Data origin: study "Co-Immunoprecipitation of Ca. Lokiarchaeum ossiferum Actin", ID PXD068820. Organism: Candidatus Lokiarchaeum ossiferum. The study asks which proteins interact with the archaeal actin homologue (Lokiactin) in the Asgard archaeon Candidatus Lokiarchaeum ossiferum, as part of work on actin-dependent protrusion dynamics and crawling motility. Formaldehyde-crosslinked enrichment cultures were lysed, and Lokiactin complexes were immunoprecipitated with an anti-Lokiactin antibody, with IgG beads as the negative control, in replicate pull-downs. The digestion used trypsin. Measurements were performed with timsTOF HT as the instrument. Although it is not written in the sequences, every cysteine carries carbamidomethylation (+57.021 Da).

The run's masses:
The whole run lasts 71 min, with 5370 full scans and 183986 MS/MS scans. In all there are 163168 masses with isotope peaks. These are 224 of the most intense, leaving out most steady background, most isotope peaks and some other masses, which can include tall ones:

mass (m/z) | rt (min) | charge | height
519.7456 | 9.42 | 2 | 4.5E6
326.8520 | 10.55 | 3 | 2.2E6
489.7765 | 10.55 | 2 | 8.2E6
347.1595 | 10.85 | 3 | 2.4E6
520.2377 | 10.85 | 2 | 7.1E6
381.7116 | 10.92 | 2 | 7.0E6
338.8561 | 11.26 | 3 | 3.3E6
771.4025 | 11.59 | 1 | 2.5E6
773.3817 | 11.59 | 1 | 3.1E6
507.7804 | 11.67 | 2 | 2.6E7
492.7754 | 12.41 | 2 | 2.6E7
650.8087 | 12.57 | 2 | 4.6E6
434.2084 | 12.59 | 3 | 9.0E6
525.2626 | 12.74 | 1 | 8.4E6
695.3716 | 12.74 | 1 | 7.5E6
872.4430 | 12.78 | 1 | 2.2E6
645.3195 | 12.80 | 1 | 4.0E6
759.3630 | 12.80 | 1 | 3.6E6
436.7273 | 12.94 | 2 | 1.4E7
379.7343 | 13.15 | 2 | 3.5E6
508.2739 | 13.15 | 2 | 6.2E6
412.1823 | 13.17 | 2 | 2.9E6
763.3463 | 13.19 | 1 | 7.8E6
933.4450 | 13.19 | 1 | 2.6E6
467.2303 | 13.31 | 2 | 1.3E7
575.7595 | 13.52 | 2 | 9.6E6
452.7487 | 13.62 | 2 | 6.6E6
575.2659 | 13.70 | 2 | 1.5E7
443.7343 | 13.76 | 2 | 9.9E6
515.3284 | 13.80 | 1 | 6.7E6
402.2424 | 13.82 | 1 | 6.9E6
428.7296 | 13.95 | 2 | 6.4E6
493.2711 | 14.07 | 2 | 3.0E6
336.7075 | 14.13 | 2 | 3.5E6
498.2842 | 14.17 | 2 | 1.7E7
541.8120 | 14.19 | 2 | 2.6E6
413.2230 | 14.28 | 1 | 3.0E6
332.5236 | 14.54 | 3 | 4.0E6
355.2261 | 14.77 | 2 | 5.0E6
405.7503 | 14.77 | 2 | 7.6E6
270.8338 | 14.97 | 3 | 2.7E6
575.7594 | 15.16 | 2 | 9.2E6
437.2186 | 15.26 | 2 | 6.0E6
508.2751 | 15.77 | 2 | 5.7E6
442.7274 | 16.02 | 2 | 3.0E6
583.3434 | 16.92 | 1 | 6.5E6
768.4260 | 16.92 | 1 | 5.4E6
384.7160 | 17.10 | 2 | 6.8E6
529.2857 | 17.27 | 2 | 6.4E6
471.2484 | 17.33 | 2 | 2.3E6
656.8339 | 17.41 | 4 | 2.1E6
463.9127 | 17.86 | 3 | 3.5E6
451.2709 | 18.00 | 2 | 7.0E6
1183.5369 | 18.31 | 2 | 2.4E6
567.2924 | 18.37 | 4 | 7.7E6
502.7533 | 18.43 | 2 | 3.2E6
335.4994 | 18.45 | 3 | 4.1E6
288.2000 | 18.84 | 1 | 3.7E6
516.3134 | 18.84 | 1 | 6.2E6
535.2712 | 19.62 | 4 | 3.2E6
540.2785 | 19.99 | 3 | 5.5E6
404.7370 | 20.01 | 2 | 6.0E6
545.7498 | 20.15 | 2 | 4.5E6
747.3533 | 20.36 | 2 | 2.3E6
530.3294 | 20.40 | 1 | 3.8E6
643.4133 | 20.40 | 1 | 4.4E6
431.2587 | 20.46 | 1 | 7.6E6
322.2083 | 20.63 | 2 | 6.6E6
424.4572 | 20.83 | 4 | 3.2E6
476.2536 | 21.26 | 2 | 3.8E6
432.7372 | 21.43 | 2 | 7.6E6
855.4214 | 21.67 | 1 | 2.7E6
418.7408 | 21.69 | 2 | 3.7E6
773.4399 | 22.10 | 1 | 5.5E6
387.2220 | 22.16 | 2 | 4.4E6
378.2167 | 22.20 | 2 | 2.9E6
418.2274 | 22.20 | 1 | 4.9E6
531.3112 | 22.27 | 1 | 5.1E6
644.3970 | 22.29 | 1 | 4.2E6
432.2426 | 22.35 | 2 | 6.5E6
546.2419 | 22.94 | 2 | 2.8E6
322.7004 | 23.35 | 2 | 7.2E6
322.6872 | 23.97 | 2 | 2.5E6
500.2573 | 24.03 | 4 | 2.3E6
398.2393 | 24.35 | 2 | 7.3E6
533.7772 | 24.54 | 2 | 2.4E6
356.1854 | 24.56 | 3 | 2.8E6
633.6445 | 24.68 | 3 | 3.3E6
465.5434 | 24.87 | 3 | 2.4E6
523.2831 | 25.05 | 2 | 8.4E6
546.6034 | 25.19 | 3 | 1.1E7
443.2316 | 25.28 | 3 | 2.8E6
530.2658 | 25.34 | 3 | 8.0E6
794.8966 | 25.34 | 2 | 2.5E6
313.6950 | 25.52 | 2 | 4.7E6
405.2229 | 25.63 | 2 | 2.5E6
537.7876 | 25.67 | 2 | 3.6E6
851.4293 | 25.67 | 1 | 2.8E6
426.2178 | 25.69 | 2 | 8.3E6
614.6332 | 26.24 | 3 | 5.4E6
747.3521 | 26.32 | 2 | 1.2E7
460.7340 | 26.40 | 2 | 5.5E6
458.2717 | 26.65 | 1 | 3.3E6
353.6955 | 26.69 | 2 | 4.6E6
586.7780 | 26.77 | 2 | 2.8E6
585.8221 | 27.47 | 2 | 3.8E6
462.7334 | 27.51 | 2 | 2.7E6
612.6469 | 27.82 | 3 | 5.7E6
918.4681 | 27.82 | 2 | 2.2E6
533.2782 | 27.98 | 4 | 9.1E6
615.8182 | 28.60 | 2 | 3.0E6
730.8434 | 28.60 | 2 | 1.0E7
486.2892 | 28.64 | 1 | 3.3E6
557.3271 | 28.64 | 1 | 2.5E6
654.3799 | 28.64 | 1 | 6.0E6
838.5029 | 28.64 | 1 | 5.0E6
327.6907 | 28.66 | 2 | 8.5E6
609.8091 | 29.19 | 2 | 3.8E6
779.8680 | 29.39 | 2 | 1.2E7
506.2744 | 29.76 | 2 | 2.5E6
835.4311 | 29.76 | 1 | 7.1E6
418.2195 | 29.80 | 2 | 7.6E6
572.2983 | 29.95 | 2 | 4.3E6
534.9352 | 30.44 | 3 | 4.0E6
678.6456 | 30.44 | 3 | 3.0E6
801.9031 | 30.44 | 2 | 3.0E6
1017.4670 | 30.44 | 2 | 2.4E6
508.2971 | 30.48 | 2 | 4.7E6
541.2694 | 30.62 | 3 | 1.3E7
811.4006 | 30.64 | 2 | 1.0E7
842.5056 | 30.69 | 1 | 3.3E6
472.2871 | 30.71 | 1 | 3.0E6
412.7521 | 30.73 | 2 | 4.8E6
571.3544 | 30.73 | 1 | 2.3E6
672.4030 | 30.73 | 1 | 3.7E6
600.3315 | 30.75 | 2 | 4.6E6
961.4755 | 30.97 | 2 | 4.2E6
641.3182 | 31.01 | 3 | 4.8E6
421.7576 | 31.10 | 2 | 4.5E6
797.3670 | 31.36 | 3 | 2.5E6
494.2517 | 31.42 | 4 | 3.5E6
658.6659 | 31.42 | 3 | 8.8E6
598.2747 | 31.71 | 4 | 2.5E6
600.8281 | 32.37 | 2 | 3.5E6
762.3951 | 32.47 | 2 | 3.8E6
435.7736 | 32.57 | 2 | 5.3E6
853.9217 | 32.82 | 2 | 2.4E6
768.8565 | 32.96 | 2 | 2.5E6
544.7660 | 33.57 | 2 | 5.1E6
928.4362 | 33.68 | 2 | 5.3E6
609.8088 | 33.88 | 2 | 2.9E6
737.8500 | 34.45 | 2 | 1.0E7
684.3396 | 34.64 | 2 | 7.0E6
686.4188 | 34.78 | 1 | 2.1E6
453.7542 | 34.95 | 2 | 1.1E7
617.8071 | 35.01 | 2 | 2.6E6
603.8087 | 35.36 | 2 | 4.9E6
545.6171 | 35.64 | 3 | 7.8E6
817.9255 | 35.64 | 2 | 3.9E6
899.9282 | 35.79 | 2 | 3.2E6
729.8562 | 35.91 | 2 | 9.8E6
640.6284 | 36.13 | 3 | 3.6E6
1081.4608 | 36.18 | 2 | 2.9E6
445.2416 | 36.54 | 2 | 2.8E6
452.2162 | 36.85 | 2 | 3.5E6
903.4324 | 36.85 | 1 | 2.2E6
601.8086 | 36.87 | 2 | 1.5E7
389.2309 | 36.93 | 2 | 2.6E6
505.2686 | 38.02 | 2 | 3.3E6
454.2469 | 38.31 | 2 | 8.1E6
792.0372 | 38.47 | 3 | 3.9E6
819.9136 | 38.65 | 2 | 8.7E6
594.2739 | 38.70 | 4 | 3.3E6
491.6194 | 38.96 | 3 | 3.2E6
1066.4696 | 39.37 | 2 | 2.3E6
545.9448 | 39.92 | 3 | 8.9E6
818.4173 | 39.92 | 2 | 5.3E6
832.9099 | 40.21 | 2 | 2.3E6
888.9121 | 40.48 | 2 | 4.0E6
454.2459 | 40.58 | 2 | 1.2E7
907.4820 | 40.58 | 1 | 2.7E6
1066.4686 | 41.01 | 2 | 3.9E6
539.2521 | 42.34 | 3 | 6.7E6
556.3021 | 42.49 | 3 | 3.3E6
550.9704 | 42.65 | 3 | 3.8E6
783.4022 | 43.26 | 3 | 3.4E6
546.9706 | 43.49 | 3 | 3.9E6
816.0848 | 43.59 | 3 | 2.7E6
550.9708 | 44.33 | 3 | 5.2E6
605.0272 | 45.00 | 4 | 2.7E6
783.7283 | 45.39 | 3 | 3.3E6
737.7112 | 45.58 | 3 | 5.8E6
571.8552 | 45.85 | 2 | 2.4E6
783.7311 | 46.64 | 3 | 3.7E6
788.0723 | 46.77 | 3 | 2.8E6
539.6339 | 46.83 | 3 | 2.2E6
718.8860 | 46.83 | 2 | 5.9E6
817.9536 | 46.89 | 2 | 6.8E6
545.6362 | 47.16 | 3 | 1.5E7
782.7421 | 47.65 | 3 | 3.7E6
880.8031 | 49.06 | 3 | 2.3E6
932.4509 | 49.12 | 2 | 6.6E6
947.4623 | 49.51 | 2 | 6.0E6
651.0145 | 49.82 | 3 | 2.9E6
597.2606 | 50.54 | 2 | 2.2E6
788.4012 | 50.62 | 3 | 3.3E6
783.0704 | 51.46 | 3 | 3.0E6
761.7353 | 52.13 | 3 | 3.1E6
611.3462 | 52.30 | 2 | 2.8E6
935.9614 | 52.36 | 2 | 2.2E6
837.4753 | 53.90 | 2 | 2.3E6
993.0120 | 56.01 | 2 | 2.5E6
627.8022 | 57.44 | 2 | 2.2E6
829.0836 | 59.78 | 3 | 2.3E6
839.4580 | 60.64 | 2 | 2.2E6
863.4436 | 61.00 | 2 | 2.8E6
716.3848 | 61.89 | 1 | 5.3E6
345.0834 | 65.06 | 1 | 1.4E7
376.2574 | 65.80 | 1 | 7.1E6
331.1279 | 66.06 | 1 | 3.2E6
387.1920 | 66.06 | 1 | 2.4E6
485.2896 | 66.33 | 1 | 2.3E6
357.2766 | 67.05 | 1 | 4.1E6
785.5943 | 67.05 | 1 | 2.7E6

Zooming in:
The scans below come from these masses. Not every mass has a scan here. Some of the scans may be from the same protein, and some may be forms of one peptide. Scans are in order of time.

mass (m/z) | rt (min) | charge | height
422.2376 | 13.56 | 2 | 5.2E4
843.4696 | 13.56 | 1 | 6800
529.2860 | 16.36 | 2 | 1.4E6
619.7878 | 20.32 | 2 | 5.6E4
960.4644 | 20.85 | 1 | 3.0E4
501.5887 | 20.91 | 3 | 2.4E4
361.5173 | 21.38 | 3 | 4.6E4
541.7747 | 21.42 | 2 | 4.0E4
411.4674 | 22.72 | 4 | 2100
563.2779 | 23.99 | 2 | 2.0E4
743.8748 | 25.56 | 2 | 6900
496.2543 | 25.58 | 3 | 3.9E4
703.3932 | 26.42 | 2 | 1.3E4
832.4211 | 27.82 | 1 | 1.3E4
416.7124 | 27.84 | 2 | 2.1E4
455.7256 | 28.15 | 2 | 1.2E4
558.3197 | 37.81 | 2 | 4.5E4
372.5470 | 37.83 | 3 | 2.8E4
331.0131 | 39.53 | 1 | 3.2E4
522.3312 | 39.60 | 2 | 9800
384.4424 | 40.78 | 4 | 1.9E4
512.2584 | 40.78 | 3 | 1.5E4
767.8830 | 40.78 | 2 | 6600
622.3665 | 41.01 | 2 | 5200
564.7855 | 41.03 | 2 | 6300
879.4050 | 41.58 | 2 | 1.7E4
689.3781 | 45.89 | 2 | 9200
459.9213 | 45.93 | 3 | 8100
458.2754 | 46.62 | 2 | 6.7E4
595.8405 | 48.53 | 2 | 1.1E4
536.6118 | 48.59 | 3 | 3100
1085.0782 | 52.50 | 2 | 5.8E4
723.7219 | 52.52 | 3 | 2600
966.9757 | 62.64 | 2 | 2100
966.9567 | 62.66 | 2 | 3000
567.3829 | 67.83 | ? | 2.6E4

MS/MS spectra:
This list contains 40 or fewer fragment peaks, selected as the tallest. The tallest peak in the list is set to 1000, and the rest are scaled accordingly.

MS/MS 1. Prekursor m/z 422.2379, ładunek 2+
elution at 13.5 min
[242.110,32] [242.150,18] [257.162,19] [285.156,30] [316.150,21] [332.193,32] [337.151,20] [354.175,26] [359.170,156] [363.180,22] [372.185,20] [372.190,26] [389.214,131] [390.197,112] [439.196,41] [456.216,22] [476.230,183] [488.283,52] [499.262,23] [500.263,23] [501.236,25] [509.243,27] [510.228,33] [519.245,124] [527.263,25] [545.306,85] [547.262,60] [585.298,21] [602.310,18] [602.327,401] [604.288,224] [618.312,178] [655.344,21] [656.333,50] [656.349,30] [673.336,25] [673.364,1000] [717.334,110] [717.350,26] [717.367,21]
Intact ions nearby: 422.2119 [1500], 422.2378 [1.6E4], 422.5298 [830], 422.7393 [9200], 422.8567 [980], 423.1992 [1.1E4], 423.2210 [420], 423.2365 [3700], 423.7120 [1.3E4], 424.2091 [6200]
Plausible peptides:
1. AVAGGVGNAK | secure, 99%
Protein: Branched-chain-amino-acid aminotransferase (NEF87_001448, A0ABY6HNS4)
Identified fragments: 242.150 (b3), 285.156 (internal VAGG), 332.193 (y3), 372.190 (y4-NH3), 389.214 (y4), 488.283 (y5), 545.306 (y6), 585.298 (y7-NH3), 602.327 (y7), 656.333 (y8-NH3), 673.364 (y8)

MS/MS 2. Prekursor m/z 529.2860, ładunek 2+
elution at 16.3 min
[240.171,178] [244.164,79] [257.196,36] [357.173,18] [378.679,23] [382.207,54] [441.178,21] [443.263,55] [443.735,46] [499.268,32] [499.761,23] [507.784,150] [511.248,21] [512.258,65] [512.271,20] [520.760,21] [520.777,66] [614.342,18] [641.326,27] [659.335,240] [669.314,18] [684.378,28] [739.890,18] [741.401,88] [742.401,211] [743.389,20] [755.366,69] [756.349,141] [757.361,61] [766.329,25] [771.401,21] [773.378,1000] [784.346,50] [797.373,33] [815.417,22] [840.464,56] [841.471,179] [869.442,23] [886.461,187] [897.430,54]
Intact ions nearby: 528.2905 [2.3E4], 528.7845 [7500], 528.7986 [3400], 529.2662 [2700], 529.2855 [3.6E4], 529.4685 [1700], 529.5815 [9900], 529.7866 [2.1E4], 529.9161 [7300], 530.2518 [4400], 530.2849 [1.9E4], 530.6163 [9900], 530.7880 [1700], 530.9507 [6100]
Plausible peptides:
1. SQVGATISHR isolated at M+2 | favoured, 70%
Protein: Myo-inositol-1-phosphate synthase GAPDH-like domain-containing protein (NEF87_002820, A0ABY6HSZ8), if the peptide is right
Identified fragments: 684.378 (y6), 741.401 (y7), 742.401 (y7 isotope), 840.464 (y8), 841.471 (y8 isotope)

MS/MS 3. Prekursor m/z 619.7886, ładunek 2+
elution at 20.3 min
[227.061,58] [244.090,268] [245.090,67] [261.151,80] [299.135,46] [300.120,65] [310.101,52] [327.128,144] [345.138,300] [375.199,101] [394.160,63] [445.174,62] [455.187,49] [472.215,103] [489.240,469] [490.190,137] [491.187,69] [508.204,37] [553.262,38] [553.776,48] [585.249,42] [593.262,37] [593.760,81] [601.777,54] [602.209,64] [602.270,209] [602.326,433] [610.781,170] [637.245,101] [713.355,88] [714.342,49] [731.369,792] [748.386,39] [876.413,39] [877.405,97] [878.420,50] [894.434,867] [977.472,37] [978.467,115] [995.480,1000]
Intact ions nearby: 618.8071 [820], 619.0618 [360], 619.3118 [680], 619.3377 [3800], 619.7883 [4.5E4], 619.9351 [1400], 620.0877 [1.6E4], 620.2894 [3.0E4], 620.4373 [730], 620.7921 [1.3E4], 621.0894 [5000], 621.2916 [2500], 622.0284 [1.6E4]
Plausible peptides:
1. DQTYEINNNK | secure, 99%
Protein: Branched-chain-amino-acid aminotransferase (NEF87_001448, A0ABY6HNS4)
Identified fragments: 244.090 (b2), 261.151 (y2), 327.128 (b3-H2O), 345.138 (b3), 375.199 (y3), 394.160 (internal TYE), 472.215 (y4-NH3), 489.240 (y4), 490.190 (b4-H2O), 508.204 (b4), 553.262 (y9-H2O^2+), 602.326 (y5), 610.781 (prec-H2O^2+), 637.245 (b5), 713.355 (y6-H2O), 714.342 (y6-NH3), 731.369 (y6), 876.413 (y7-H2O), 877.405 (y7-NH3), 894.434 (y7), 977.472 (y8-H2O), 995.480 (y8)

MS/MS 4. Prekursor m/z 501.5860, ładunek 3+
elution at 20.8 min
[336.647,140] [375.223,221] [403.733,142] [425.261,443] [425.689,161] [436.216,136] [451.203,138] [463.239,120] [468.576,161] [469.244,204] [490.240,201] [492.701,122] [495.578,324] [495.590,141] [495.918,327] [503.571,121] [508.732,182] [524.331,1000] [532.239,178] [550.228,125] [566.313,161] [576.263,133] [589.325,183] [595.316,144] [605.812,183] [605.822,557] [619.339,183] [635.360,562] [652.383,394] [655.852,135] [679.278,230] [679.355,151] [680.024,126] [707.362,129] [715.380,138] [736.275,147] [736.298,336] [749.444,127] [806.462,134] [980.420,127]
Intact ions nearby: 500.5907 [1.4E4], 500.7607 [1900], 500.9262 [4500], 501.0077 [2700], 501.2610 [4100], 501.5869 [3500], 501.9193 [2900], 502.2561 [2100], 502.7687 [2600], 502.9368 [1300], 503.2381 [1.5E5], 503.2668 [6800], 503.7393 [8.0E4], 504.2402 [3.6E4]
Plausible peptides:
1. EYKEM[Oxidation]GPQVIHR | secure, 99%
Protein: Actin, cytoplasmic 2 (NEF87_003313, A0ABY6HUK8)
Identified fragments: 375.223 (y6^2+), 403.733 (y7^2+), 425.261 (y3), 495.578 (prec-H2O^3+), 524.331 (y4), 532.239 (b4-H2O), 605.822 (y10^2+), 635.360 (y5-NH3), 652.383 (y5), 679.278 (b5-H2O), 736.298 (b6-H2O), 749.444 (y6), 806.462 (y7)

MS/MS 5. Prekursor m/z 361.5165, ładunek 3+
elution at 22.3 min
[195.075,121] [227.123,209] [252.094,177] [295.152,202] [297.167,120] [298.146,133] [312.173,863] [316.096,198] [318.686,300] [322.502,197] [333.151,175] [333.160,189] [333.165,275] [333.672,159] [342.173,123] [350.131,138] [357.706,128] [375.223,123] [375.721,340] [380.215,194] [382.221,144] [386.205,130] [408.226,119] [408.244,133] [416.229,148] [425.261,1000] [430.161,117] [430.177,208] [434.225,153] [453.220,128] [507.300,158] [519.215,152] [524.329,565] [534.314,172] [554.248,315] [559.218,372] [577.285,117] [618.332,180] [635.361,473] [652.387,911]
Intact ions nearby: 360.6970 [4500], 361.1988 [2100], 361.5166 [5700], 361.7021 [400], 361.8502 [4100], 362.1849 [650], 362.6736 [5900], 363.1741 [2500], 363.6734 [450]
Against scan 4, the neutral mass is about 420.21 Da lighter. Recurring here: that scan's y3, y4, y5 and y6^2+.
Plausible peptides:
1. EM[Oxidation]GPQVIHR | secure, 99%
Protein: Actin, cytoplasmic 2 (NEF87_003313, A0ABY6HUK8)
Identified fragments: 295.152 (y2-NH3), 312.173 (y2), 316.096 (b3-H2O), 375.223 (y6^2+), 425.261 (y3), 430.177 (internal M[Oxidation]GPQ), 507.300 (y4-NH3), 524.329 (y4), 559.218 (b5), 635.361 (y5-NH3), 652.387 (y5)

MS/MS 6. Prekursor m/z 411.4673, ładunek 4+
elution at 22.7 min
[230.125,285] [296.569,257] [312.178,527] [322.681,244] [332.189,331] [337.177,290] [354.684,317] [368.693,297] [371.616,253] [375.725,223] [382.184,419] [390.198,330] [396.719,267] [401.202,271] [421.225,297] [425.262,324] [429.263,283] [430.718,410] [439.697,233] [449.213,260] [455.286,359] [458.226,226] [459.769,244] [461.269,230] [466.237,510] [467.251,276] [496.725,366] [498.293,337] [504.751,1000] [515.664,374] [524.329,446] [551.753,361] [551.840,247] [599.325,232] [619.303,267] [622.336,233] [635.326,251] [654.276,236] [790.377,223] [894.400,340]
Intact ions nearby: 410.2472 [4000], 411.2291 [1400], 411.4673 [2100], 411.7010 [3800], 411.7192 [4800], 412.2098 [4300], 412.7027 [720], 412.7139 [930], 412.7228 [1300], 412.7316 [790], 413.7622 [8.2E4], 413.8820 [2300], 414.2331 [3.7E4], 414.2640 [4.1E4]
Against scan 5, the neutral mass is about 560.31 Da heavier. Shared peaks include that scan's y2, y3 and y4.
Plausible peptides:
1. REYKEMGPQVIHR | probable, 90%
Protein: Actin, cytoplasmic 2 (NEF87_003313, A0ABY6HUK8)
Identified fragments: 312.178 (y2), 421.225 (a3), 425.262 (y3), 449.213 (b3), 524.329 (y4), 551.753 (b9-NH3^2+), 894.400 (b7)

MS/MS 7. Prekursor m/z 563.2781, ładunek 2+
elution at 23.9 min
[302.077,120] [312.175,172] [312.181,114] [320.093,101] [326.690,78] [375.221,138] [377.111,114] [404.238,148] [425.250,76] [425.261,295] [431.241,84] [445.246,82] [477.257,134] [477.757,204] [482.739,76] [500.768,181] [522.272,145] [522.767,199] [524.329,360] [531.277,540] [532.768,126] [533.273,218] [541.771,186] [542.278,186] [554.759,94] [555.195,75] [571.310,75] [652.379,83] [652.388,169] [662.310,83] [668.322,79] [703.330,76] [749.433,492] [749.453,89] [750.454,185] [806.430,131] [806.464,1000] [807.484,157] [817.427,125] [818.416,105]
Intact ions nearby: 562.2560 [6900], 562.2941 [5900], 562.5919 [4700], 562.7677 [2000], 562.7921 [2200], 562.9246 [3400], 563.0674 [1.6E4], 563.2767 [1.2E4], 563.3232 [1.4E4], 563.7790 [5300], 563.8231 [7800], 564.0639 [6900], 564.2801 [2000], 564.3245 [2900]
Against scan 5, the neutral mass is about 43.01 Da heavier. The peaks in common include scan 5's y2, y3, y4, y5 and y6^2+.
Plausible peptides:
1. [Carbamyl]-EM[Oxidation]GPQVIHR | probable, 85%
Protein: Actin, cytoplasmic 2 (NEF87_003313, A0ABY6HUK8)
Identified fragments: 302.077 (b2-H2O), 312.175 (y2), 320.093 (b2), 375.221 (y6^2+), 377.111 (b3), 425.261 (y3), 477.257 (y8^2+), 524.329 (y4), 531.277 (prec-CH4SO^2+), 554.759 (prec-NH3^2+), 652.388 (y5), 749.433 (y6), 806.464 (y7)

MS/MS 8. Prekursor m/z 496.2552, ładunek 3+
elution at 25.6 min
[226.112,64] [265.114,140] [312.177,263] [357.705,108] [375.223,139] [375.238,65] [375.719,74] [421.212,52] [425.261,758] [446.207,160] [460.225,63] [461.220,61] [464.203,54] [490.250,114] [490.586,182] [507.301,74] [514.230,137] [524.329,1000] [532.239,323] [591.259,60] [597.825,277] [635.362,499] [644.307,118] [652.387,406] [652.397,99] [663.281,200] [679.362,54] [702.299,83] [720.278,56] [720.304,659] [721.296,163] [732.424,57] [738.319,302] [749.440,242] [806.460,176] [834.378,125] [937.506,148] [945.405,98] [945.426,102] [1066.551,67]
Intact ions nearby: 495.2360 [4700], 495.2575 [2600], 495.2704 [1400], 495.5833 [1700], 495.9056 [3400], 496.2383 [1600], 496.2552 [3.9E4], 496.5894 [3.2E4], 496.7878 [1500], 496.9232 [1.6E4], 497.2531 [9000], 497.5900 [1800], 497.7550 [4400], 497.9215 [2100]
Compared with scan 4, the neutral mass is about 15.99 Da lighter. The peaks in common include that scan's y3, y4, y5, y6, y6^2+ and y7. Shifted by that mass, divided by the ion's charge: scan 4's y10^2+ to 597.825.
Plausible peptides:
1. EYKEMGPQVIHR | secure, 99%
Protein: Actin, cytoplasmic 2 (NEF87_003313, A0ABY6HUK8)
Identified fragments: 265.114 (a2), 312.177 (y2), 375.223 (y6^2+), 421.212 (b3), 425.261 (y3), 446.207 (internal KEMG), 490.250 (prec-H2O^3+), 490.586 (prec-NH3^3+), 507.301 (y4-NH3), 524.329 (y4), 532.239 (b4-H2O), 597.825 (y10^2+), 635.362 (y5-NH3), 652.387 (y5), 663.281 (b5-H2O), 679.362 (y11^2+), 720.304 (b6-H2O), 721.296 (b6-NH3), 732.424 (y6-NH3), 738.319 (b6), 749.440 (y6), 806.460 (y7), 937.506 (y8), 945.405 (b8-H2O), 1066.551 (y9)

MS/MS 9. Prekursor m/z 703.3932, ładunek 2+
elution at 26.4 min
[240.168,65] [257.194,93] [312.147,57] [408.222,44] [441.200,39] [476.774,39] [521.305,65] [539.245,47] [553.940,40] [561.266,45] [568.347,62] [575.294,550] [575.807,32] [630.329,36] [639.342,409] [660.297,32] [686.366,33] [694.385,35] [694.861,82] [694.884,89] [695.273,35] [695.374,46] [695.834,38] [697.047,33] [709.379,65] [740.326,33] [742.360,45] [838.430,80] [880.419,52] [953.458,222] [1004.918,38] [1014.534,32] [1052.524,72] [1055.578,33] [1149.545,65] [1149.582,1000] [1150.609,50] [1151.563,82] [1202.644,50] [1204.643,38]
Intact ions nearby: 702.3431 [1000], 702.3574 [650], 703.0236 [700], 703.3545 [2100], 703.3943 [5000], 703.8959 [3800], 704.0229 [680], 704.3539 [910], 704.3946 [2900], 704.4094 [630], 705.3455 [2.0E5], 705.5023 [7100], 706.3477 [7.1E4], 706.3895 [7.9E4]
Plausible peptides:
1. KKPVDESTLGFGK | secure, 99%
Protein: Branched-chain-amino-acid aminotransferase (NEF87_001448, A0ABY6HNS4)
Identified fragments: 240.168 (b2-NH3), 257.194 (b2), 408.222 (y4), 441.200 (internal PVDE), 521.305 (y5), 568.347 (b5), 575.294 (y11^2+), 630.329 (b12^2+), 639.342 (y12^2+), 694.385 (prec-H2O^2+), 694.884 (prec-NH3^2+), 709.379 (y7), 838.430 (y8), 953.458 (y9), 1052.524 (y10), 1055.578 (b10), 1149.582 (y11), 1202.644 (b11)

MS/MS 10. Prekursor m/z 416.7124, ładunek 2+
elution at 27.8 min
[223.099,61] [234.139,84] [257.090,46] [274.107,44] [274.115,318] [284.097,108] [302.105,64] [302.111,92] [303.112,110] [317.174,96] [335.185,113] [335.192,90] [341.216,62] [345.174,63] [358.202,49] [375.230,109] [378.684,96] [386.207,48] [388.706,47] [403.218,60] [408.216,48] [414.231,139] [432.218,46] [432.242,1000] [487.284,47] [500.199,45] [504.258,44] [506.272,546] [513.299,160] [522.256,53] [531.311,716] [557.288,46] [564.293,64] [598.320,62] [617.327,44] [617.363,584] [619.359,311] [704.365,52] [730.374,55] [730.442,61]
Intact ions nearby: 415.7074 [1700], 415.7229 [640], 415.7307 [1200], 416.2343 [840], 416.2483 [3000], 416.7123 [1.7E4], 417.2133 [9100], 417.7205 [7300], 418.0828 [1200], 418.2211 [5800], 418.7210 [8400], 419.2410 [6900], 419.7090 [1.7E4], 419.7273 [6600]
Plausible peptides:
1. DWVPTSK | probable, 85%
Protein: Branched-chain-amino-acid aminotransferase (NEF87_001448, A0ABY6HNS4)
Identified fragments: 274.115 (a2), 302.111 (b2), 335.192 (y3), 414.231 (y4-H2O), 432.242 (y4), 513.299 (y5-H2O), 531.311 (y5)

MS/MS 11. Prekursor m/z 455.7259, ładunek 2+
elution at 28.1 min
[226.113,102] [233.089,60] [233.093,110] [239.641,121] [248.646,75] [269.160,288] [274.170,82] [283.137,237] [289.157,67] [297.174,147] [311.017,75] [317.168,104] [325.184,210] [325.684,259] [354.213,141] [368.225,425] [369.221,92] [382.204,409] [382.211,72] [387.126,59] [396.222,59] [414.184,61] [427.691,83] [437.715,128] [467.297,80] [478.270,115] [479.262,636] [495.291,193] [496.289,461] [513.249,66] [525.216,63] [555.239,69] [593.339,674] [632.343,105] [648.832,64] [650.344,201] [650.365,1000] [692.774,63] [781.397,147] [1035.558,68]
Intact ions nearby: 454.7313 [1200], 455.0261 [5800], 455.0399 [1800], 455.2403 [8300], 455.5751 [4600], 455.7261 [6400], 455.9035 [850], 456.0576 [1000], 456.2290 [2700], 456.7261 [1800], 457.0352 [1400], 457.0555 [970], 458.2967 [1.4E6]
Plausible peptides:
1. EMGPQVIH | secure, 99%
Protein: Actin, cytoplasmic 2 (NEF87_003313, A0ABY6HUK8)
Identified fragments: 233.093 (a2), 248.646 (y4^2+), 269.160 (y2), 283.137 (internal GPQ), 297.174 (y5^2+), 317.168 (y6-NH3^2+), 325.184 (internal PQV), 325.684 (y6^2+), 368.225 (y3), 479.262 (y4-NH3), 496.289 (y4), 525.216 (b5-H2O), 593.339 (y5), 650.365 (y6), 781.397 (y7)

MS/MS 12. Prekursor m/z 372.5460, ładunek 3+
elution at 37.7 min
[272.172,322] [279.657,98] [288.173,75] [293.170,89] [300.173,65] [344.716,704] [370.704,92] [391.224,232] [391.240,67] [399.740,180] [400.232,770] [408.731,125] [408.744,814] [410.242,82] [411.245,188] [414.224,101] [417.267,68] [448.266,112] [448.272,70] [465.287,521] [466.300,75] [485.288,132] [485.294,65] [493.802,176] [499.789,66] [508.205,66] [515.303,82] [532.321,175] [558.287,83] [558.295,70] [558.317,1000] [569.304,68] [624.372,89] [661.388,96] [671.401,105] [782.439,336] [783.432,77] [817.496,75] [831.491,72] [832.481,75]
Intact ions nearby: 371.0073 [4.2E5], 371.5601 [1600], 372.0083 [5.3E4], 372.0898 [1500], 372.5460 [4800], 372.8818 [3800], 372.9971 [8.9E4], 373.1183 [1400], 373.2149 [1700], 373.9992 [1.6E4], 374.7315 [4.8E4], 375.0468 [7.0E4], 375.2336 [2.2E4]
Plausible peptides:
1. EGLQLFRPR | secure, 99%
Protein: Branched-chain-amino-acid aminotransferase (NEF87_001448, A0ABY6HNS4)
Identified fragments: 272.172 (y2), 279.657 (y4-NH3^2+), 288.173 (y4^2+), 344.716 (y5^2+), 400.232 (y6-NH3^2+), 408.744 (y6^2+), 411.245 (y3-NH3), 414.224 (b7-NH3^2+), 465.287 (y7^2+), 485.288 (y8-NH3^2+), 493.802 (y8^2+), 558.317 (y4-NH3), 671.401 (y5-NH3)

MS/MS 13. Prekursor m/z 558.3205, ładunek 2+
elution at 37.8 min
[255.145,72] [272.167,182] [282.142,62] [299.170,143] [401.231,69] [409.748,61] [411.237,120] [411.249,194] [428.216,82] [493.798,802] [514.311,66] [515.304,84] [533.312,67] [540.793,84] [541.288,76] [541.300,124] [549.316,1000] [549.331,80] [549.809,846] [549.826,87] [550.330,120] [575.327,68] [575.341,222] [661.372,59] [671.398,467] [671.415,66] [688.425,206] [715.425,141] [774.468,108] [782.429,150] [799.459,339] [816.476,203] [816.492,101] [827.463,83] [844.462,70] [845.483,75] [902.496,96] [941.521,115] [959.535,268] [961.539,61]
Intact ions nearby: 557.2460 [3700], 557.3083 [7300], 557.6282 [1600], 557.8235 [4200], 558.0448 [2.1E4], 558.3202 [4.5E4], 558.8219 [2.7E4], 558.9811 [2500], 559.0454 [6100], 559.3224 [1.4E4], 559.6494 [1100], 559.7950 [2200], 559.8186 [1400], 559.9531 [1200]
Plausible peptides:
1. EGLQLFRPR | secure, 99%
Protein: Branched-chain-amino-acid aminotransferase (NEF87_001448, A0ABY6HNS4)
Identified fragments: 255.145 (y2-NH3), 272.167 (y2), 282.142 (b3-H2O), 299.170 (internal GLQ), 401.231 (internal FRP), 411.249 (y3-NH3), 428.216 (b4), 493.798 (y8^2+), 514.311 (internal LFRP), 541.300 (b5), 549.316 (prec-H2O^2+), 549.809 (prec-NH3^2+), 575.341 (y4), 671.398 (y5-NH3), 688.425 (y5), 799.459 (y6-NH3), 816.476 (y6), 844.462 (b7), 941.521 (b8)

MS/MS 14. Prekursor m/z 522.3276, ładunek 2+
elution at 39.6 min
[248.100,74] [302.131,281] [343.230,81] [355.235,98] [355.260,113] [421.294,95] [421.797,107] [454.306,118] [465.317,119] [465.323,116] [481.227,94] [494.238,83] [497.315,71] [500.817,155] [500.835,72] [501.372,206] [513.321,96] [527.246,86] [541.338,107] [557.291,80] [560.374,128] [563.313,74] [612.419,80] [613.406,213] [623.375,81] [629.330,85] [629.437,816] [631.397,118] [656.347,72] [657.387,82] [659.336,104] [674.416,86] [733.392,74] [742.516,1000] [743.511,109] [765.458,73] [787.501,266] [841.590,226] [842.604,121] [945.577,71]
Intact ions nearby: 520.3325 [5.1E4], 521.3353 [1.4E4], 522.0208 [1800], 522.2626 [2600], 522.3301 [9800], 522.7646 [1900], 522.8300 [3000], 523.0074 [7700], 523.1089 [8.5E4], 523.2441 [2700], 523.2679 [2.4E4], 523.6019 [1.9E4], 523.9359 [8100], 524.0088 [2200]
Plausible peptides:
1. DSVIQLLKK | secure, 98%
Protein: Branched-chain-amino-acid aminotransferase (NEF87_001448, A0ABY6HNS4)
Identified fragments: 302.131 (b3), 355.235 (internal IQL), 421.294 (y7^2+), 501.372 (y4), 513.321 (prec-H2O^2+), 612.419 (y5-NH3), 629.437 (y5), 742.516 (y6), 841.590 (y7)

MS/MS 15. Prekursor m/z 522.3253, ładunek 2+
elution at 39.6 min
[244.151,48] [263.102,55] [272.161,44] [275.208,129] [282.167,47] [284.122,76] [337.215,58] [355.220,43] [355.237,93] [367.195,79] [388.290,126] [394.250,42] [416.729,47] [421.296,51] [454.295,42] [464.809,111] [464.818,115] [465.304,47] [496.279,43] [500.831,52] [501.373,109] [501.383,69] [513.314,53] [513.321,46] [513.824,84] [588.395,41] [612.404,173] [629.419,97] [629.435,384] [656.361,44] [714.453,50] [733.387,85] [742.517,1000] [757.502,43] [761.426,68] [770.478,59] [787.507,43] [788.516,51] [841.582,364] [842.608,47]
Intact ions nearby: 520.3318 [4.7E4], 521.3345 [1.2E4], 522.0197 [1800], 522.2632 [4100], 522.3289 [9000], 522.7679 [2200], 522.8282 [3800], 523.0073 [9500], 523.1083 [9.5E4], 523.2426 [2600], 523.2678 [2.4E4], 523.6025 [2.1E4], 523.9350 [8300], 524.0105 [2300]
Same precursor as scan 14 and at about the same time. Shared peaks include that scan's y4, y5, y6, y7 and y7^2+.
Plausible peptides:
1. DSVIQLLKK | secure, 99%
Protein: Branched-chain-amino-acid aminotransferase (NEF87_001448, A0ABY6HNS4)
Identified fragments: 275.208 (y2), 284.122 (b3-H2O), 388.290 (y3), 421.296 (y7^2+), 464.809 (y8^2+), 501.373 (y4), 513.321 (prec-H2O^2+), 612.404 (y5-NH3), 629.435 (y5), 656.361 (b6), 742.517 (y6), 841.582 (y7)

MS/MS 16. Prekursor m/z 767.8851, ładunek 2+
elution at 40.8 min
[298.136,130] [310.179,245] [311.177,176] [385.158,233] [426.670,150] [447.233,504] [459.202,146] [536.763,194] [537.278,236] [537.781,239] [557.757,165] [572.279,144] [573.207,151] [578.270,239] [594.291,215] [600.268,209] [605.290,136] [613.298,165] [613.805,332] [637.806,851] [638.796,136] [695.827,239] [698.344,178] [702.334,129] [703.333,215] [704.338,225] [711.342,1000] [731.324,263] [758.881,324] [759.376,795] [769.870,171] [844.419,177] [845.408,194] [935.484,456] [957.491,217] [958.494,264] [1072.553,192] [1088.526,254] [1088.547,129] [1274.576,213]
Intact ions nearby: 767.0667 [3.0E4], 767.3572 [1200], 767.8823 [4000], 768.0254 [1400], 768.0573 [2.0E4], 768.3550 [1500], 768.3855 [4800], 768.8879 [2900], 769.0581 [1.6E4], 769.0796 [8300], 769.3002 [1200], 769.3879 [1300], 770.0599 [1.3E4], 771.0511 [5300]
Plausible peptides:
1. IFSDHMLIMHYK | secure, 99%
Protein: Branched-chain-amino-acid aminotransferase (NEF87_001448, A0ABY6HNS4)
Identified fragments: 310.179 (y2), 447.233 (y3), 578.270 (y4), 594.291 (y9^2+), 600.268 (b5), 613.298 (b10^2+), 637.806 (y10^2+), 702.334 (y11-H2O^2+), 711.342 (y11^2+), 731.324 (b6), 758.881 (prec-H2O^2+), 759.376 (prec-NH3^2+), 844.419 (b7), 935.484 (y7), 957.491 (b8), 1072.553 (y8), 1088.526 (b9)

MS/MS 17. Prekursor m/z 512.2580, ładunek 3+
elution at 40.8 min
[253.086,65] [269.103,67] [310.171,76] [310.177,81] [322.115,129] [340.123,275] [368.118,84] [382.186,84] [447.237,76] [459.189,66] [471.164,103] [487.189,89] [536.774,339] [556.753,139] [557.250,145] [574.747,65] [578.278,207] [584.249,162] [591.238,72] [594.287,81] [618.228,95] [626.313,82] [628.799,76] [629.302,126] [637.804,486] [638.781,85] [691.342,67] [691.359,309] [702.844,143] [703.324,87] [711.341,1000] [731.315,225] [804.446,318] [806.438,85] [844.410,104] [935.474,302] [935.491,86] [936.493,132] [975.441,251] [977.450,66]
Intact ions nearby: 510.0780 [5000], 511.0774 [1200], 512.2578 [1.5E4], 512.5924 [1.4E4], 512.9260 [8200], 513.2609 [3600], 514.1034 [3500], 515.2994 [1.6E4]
Same neutral mass as scan 16, at another charge and at about the same time. The peaks in common include that scan's b7, y2, y3, y4, y7, y9^2+, y10^2+ and y11^2+.
Plausible peptides:
1. IFSDHMLIMHYK | secure, 99%
Protein: Branched-chain-amino-acid aminotransferase (NEF87_001448, A0ABY6HNS4)
Identified fragments: 310.177 (y2), 322.115 (internal SDH-H2O), 340.123 (internal SDH), 447.237 (y3), 471.164 (internal SDHM), 536.774 (y8^2+), 578.278 (y4), 594.287 (y9^2+), 628.799 (y10-H2O^2+), 629.302 (y10-NH3^2+), 637.804 (y10^2+), 691.359 (y5), 703.324 (a6), 711.341 (y11^2+), 731.315 (b6), 804.446 (y6), 844.410 (b7), 935.491 (y7)

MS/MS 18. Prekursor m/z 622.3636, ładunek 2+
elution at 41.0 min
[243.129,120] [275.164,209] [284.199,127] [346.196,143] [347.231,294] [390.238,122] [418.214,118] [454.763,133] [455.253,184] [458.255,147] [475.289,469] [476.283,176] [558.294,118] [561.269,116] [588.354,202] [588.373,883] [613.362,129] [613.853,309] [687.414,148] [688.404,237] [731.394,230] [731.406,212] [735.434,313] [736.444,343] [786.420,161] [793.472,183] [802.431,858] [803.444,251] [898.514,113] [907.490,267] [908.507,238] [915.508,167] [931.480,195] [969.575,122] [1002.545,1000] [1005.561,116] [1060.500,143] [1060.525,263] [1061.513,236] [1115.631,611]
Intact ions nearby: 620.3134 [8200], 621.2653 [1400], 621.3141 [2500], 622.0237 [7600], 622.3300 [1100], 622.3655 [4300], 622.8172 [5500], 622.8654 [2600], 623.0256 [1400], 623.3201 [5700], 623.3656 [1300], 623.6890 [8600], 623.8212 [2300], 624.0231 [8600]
Plausible peptides:
1. KLSIDEVIAGAK | secure, 99%
Protein: Branched-chain-amino-acid aminotransferase (NEF87_001448, A0ABY6HNS4)
Identified fragments: 284.199 (internal VIA), 458.255 (y9^2+), 476.283 (b9-H2O^2+), 613.362 (prec-H2O^2+), 613.853 (prec-NH3^2+), 687.414 (y7), 802.431 (y8), 898.514 (b8), 915.508 (y9), 969.575 (b9), 1002.545 (y10), 1115.631 (y11)

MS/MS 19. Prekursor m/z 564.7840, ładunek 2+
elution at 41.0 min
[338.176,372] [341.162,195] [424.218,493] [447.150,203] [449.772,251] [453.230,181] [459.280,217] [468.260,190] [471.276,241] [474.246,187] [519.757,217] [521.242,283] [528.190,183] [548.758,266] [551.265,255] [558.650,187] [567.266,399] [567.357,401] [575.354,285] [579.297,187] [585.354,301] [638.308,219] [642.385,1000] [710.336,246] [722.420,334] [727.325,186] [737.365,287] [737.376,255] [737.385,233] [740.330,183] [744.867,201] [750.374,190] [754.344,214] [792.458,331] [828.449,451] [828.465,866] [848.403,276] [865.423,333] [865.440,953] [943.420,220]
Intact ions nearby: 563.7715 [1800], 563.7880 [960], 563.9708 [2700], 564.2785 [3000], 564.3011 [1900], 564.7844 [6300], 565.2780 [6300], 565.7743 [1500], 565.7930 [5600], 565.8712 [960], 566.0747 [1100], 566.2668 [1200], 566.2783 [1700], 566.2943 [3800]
Plausible peptides:
1. DGQWGPVEIK | favoured, 70%
Protein: Branched-chain-amino-acid aminotransferase (NEF87_001448, A0ABY6HNS4), if the peptide is right
Identified fragments: 341.162 (internal WGP), 471.276 (y4-NH3), 567.357 (y5-H2O), 585.354 (y5), 642.385 (y6), 740.330 (b7), 828.465 (y7)

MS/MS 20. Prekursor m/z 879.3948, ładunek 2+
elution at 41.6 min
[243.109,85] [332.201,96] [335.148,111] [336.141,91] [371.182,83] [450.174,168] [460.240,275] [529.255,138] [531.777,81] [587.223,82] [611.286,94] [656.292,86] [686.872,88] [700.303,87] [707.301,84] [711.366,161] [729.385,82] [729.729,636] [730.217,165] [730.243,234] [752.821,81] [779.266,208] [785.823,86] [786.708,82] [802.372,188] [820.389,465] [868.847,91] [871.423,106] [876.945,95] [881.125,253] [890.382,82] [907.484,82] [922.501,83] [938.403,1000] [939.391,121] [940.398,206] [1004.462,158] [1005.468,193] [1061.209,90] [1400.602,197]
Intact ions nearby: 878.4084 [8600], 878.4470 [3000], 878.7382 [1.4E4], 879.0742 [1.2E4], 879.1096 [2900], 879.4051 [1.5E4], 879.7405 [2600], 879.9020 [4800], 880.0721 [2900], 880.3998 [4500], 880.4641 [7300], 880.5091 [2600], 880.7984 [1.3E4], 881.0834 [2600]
Plausible peptides:
1. TSAVTSCLPYDIDCR | probable, 90%
Protein: Myo-inositol-1-phosphate synthase GAPDH-like domain-containing protein (NEF87_002820, A0ABY6HSZ8)
Identified fragments: 335.148 (y2), 450.174 (y3), 460.240 (b5), 529.255 (b6-H2O), 700.303 (y11^2+), 707.301 (b7), 802.372 (b8-H2O), 820.389 (b8), 938.403 (y7)

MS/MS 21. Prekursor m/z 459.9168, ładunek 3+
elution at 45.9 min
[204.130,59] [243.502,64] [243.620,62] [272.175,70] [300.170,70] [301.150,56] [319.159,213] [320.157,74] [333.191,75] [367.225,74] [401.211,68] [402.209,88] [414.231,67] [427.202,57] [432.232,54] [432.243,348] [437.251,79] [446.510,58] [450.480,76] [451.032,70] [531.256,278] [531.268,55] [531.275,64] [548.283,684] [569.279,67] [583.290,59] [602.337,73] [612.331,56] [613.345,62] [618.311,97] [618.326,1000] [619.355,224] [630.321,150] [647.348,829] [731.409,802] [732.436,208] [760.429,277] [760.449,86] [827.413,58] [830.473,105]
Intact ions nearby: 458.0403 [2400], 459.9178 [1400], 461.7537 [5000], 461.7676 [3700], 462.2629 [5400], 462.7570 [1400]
Plausible peptides:
1. KGFSQVLWLDGK | probable, 90%
Protein: Branched-chain-amino-acid aminotransferase (NEF87_001448, A0ABY6HNS4)
Identified fragments: 272.175 (internal LW-CO), 300.170 (internal LW), 301.150 (y3-H2O), 319.159 (y3), 333.191 (b3), 402.209 (b4-H2O), 414.231 (y4-H2O), 432.243 (y4), 531.256 (b5-NH3), 548.283 (b5), 618.326 (y5), 619.355 (a6), 630.321 (b6-NH3), 647.348 (b6), 731.409 (y6), 732.436 (a7), 760.429 (b7), 830.473 (y7)

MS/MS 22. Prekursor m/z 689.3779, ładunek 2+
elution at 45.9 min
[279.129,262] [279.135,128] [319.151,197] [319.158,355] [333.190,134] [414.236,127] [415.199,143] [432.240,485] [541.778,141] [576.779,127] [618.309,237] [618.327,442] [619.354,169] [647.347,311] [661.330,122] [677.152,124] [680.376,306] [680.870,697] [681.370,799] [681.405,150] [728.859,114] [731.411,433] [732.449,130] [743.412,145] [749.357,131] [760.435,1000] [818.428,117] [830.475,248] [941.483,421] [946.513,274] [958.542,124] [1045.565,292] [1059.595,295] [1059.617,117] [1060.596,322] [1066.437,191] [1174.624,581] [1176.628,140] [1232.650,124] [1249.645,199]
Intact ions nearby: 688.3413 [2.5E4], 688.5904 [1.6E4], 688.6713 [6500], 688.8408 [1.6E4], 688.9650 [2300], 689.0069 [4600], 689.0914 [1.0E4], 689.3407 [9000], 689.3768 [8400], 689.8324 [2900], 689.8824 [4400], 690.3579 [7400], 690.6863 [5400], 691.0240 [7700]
Same neutral mass as scan 21, at another charge and at about the same time. Recurring here: that scan's b3, b6, b7, y3, y4, y5, y6 and y7.
Plausible peptides:
1. KGFSQVLWLDGK | secure, 99%
Protein: Branched-chain-amino-acid aminotransferase (NEF87_001448, A0ABY6HNS4)
Identified fragments: 319.158 (y3), 333.190 (b3), 414.236 (y4-H2O), 415.199 (internal WLD), 432.240 (y4), 618.327 (y5), 619.354 (a6), 647.347 (b6), 680.376 (prec-H2O^2+), 680.870 (prec-NH3^2+), 681.370 (prec-NH3^2+ isotope), 731.411 (y6), 743.412 (b7-NH3), 760.435 (b7), 830.475 (y7), 946.513 (b8), 958.542 (y8), 1045.565 (y9), 1059.595 (b9), 1060.596 (b9 isotope), 1174.624 (b10), 1232.650 (y11-NH3), 1249.645 (y11)

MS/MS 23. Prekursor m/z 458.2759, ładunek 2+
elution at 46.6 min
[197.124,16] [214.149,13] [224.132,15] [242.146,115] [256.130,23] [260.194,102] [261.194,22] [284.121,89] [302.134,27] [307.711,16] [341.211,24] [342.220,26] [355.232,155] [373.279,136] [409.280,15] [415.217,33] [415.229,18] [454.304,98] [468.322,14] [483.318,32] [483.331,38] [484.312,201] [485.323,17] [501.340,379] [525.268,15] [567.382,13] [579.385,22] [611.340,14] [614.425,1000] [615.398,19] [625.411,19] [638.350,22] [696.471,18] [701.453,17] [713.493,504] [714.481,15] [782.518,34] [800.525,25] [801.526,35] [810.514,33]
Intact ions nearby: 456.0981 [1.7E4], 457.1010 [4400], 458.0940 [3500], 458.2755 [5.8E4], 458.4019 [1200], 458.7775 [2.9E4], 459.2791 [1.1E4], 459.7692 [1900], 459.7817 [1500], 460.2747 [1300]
Compared with scan 15, this peptide measures about 128.10 Da lighter. Moved by the same mass: scan 15's y3 to 260.194 (y2 here), y4 to 373.279 (y3 here), y5 to 501.340 (y4 here), y6 to 614.425 (y5 here), y7 to 713.493 (y6 here).
Plausible peptides:
1. DSVIQLLK | secure, 99%
Protein: Branched-chain-amino-acid aminotransferase (NEF87_001448, A0ABY6HNS4)
Identified fragments: 260.194 (y2), 284.121 (b3-H2O), 302.134 (b3), 307.711 (y5^2+), 355.232 (internal IQL), 373.279 (y3), 415.217 (b4), 454.304 (internal VIQL), 483.331 (y4-H2O), 484.312 (y4-NH3), 501.340 (y4), 525.268 (b5-H2O), 614.425 (y5), 638.350 (b6-H2O), 696.471 (y6-NH3), 713.493 (y6), 782.518 (y7-H2O), 800.525 (y7)

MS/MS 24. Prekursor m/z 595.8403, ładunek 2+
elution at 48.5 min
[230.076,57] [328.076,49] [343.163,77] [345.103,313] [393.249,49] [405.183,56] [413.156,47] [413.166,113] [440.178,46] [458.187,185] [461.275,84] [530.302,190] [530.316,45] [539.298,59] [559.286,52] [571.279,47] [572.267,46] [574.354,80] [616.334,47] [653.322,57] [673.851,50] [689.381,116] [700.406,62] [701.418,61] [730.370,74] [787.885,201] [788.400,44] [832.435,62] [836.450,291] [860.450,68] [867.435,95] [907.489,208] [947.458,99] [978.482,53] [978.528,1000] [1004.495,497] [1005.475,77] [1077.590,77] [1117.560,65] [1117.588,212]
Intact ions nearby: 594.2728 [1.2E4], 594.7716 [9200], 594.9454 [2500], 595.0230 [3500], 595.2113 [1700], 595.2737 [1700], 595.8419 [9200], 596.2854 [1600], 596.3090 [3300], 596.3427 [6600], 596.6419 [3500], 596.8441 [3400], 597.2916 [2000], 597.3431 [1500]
Plausible peptides:
1. IVAAFDINSLK | secure, 99%
Protein: Myo-inositol-1-phosphate synthase GAPDH-like domain-containing protein (NEF87_002820, A0ABY6HSZ8)
Identified fragments: 343.163 (internal DIN), 461.275 (y4), 530.302 (y10-H2O^2+), 539.298 (y10^2+), 574.354 (y5), 689.381 (y6), 836.450 (y7), 907.489 (y8), 978.528 (y9), 1077.590 (y10)

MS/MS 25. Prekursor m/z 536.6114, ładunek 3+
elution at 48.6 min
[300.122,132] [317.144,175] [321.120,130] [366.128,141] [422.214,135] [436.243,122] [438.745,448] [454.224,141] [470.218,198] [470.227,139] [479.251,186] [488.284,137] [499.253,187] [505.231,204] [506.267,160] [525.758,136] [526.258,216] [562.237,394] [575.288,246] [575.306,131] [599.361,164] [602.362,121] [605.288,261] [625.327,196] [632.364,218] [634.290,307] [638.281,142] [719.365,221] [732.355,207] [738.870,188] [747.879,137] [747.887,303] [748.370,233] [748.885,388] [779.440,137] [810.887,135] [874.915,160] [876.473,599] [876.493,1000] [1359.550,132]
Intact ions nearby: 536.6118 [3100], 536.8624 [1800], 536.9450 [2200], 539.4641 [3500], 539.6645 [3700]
Plausible peptides:
1. IGPSDYVPFLEDKK | secure, 99%
Protein: Myo-inositol-1-phosphate synthase GAPDH-like domain-containing protein (NEF87_002820, A0ABY6HSZ8)
Identified fragments: 300.122 (internal PSD), 366.128 (internal SDY), 438.745 (y7^2+), 470.227 (b5), 488.284 (y8^2+), 505.231 (internal FLED), 632.364 (y5), 719.365 (y12^2+), 732.355 (b7), 738.870 (y13-H2O^2+), 747.879 (y13^2+), 779.440 (y6), 876.473 (y7)

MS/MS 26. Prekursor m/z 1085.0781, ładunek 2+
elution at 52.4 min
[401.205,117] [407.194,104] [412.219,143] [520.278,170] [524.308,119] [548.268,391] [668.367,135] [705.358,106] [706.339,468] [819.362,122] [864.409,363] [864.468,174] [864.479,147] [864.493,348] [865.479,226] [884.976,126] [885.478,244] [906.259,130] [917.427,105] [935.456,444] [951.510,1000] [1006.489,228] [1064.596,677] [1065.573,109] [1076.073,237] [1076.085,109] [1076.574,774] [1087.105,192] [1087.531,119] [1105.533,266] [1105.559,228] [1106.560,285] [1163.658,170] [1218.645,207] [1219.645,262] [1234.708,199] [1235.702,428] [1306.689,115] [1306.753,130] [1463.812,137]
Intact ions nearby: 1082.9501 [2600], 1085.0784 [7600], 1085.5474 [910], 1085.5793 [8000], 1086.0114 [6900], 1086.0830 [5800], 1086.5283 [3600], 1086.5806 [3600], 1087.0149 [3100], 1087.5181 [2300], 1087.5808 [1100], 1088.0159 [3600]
Plausible peptides:
1. LSEAFGTGTAAVISPVGSITYK | secure, 99%
Protein: Branched-chain-amino-acid aminotransferase (NEF87_001448, A0ABY6HNS4)
Identified fragments: 401.205 (b4), 520.278 (a5), 524.308 (y4), 548.268 (b5), 668.367 (y6), 706.339 (b7), 864.409 (b9), 864.479 (y8), 884.976 (y18^2+), 885.478 (y18^2+ isotope), 917.427 (b10-H2O), 935.456 (b10), 951.510 (y9), 1006.489 (b11), 1064.596 (y10), 1076.073 (prec-H2O^2+), 1076.574 (prec-NH3^2+), 1087.531 (b12-H2O), 1105.559 (b12), 1106.560 (b12 isotope), 1163.658 (y11), 1218.645 (b13), 1219.645 (b13 isotope), 1234.708 (y12), 1463.812 (y15)

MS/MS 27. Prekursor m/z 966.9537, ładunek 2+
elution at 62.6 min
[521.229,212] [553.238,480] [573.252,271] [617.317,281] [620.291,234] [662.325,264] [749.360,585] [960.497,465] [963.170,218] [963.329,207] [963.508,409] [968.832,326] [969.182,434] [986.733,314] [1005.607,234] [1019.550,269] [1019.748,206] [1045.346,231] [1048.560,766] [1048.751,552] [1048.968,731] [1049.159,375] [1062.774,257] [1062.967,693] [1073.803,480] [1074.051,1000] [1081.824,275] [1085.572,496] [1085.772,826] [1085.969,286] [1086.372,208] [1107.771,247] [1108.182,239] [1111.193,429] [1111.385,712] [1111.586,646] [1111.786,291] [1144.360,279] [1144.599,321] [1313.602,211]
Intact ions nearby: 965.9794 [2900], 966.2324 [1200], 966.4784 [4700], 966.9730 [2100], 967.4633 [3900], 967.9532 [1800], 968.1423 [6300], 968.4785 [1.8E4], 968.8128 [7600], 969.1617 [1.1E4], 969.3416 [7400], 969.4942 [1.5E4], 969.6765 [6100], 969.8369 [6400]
Plausible peptides:
1. YVEEVGAMNMMFVLDGK | uncertain, 60%
Protein: Branched-chain-amino-acid aminotransferase (NEF87_001448, A0ABY6HNS4), if the peptide is right
Identified fragments: 521.229 (b4), 620.291 (b5), 1313.602 (y12)

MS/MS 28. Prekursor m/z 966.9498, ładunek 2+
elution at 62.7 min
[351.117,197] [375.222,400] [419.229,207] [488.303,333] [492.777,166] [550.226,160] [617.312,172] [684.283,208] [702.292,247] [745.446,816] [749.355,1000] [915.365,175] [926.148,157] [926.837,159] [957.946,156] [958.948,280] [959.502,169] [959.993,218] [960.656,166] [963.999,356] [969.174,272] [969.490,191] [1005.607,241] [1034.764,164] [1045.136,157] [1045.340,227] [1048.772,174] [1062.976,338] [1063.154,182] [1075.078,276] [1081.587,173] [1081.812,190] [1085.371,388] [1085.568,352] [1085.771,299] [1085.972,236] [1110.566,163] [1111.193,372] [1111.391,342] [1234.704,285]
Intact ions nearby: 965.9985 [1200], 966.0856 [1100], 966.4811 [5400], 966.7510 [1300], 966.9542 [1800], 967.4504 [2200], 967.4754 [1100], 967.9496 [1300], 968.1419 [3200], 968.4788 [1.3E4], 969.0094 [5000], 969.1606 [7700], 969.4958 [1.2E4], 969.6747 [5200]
Plausible peptides:
1. YVEEVGAMNMMFVLDGK | uncertain, 60%
Protein: Branched-chain-amino-acid aminotransferase (NEF87_001448, A0ABY6HNS4), if the peptide is right
Identified fragments: 957.946 (prec-H2O^2+)

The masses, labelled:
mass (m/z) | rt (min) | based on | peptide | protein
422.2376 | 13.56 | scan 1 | AVAGGVGNAK | Branched-chain-amino-acid aminotransferase (A0ABY6HNS4)
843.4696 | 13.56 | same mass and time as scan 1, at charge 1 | AVAGGVGNAK | Branched-chain-amino-acid aminotransferase (A0ABY6HNS4)
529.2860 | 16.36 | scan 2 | SQVGATISHR isolated at M+2 (uncertain) | Myo-inositol-1-phosphate synthase GAPDH-like domain-containing protein (A0ABY6HSZ8), if the peptide is right
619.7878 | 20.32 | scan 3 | DQTYEINNNK | Branched-chain-amino-acid aminotransferase (A0ABY6HNS4)
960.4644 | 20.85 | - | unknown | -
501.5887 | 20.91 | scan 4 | EYKEM[Oxidation]GPQVIHR | Actin, cytoplasmic 2 (A0ABY6HUK8)
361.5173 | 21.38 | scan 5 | EM[Oxidation]GPQVIHR | Actin, cytoplasmic 2 (A0ABY6HUK8)
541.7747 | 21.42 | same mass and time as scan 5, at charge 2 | EM[Oxidation]GPQVIHR | Actin, cytoplasmic 2 (A0ABY6HUK8)
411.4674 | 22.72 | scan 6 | REYKEMGPQVIHR | Actin, cytoplasmic 2 (A0ABY6HUK8)
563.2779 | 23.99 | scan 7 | [Carbamyl]-EM[Oxidation]GPQVIHR | Actin, cytoplasmic 2 (A0ABY6HUK8)
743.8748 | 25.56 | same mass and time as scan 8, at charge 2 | EYKEMGPQVIHR | Actin, cytoplasmic 2 (A0ABY6HUK8)
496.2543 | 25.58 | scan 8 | EYKEMGPQVIHR | Actin, cytoplasmic 2 (A0ABY6HUK8)
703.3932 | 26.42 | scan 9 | KKPVDESTLGFGK | Branched-chain-amino-acid aminotransferase (A0ABY6HNS4)
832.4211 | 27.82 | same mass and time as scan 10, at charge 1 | DWVPTSK | Branched-chain-amino-acid aminotransferase (A0ABY6HNS4)
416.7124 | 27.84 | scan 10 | DWVPTSK | Branched-chain-amino-acid aminotransferase (A0ABY6HNS4)
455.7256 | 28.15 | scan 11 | EMGPQVIH | Actin, cytoplasmic 2 (A0ABY6HUK8)
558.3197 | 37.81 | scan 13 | EGLQLFRPR | Branched-chain-amino-acid aminotransferase (A0ABY6HNS4)
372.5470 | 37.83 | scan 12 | EGLQLFRPR | Branched-chain-amino-acid aminotransferase (A0ABY6HNS4)
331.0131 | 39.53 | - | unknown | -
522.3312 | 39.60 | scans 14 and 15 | DSVIQLLKK | Branched-chain-amino-acid aminotransferase (A0ABY6HNS4)
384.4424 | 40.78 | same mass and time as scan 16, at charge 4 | IFSDHMLIMHYK | Branched-chain-amino-acid aminotransferase (A0ABY6HNS4)
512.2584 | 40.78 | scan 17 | IFSDHMLIMHYK | Branched-chain-amino-acid aminotransferase (A0ABY6HNS4)
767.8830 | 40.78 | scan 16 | IFSDHMLIMHYK | Branched-chain-amino-acid aminotransferase (A0ABY6HNS4)
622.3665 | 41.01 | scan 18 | KLSIDEVIAGAK | Branched-chain-amino-acid aminotransferase (A0ABY6HNS4)
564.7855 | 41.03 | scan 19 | DGQWGPVEIK (uncertain) | Branched-chain-amino-acid aminotransferase (A0ABY6HNS4), if the peptide is right
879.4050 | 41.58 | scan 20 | TSAVTSCLPYDIDCR | Myo-inositol-1-phosphate synthase GAPDH-like domain-containing protein (A0ABY6HSZ8)
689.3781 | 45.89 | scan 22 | KGFSQVLWLDGK | Branched-chain-amino-acid aminotransferase (A0ABY6HNS4)
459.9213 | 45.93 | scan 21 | KGFSQVLWLDGK | Branched-chain-amino-acid aminotransferase (A0ABY6HNS4)
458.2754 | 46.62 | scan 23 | DSVIQLLK | Branched-chain-amino-acid aminotransferase (A0ABY6HNS4)
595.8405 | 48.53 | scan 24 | IVAAFDINSLK | Myo-inositol-1-phosphate synthase GAPDH-like domain-containing protein (A0ABY6HSZ8)
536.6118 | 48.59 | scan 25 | IGPSDYVPFLEDKK | Myo-inositol-1-phosphate synthase GAPDH-like domain-containing protein (A0ABY6HSZ8)
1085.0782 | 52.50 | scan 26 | LSEAFGTGTAAVISPVGSITYK | Branched-chain-amino-acid aminotransferase (A0ABY6HNS4)
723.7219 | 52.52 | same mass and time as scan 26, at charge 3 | LSEAFGTGTAAVISPVGSITYK | Branched-chain-amino-acid aminotransferase (A0ABY6HNS4)
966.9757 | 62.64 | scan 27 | YVEEVGAMNMMFVLDGK (uncertain) | Branched-chain-amino-acid aminotransferase (A0ABY6HNS4), if the peptide is right
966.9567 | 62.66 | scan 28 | YVEEVGAMNMMFVLDGK (uncertain) | Branched-chain-amino-acid aminotransferase (A0ABY6HNS4), if the peptide is right
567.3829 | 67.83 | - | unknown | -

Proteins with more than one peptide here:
- Scans 1, 3, 9, 10, 12, 13, 14, 15, 16, 17, 18, 21, 22, 23 and 26: 11 peptides of Branched-chain-amino-acid aminotransferase (NEF87_001448, A0ABY6HNS4). These scans cover residues 13-37, 78-86, 122-128, 184-193, 211-222, 260-268, 277-288 and 292-323 of its 353 residues. Scans 19, 27 and 28 may belong here too.
- Scans 4, 5, 6, 7, 8 and 11: 4 peptides of Actin, cytoplasmic 2 (NEF87_003313, A0ABY6HUK8). These scans cover residues 363-375 of its 377 residues.
- Scans 20, 24 and 25: 3 peptides of Myo-inositol-1-phosphate synthase GAPDH-like domain-containing protein (NEF87_002820, A0ABY6HSZ8). These scans cover residues 82-92 and 282-310 of its 398 residues. Scan 2 may belong here too.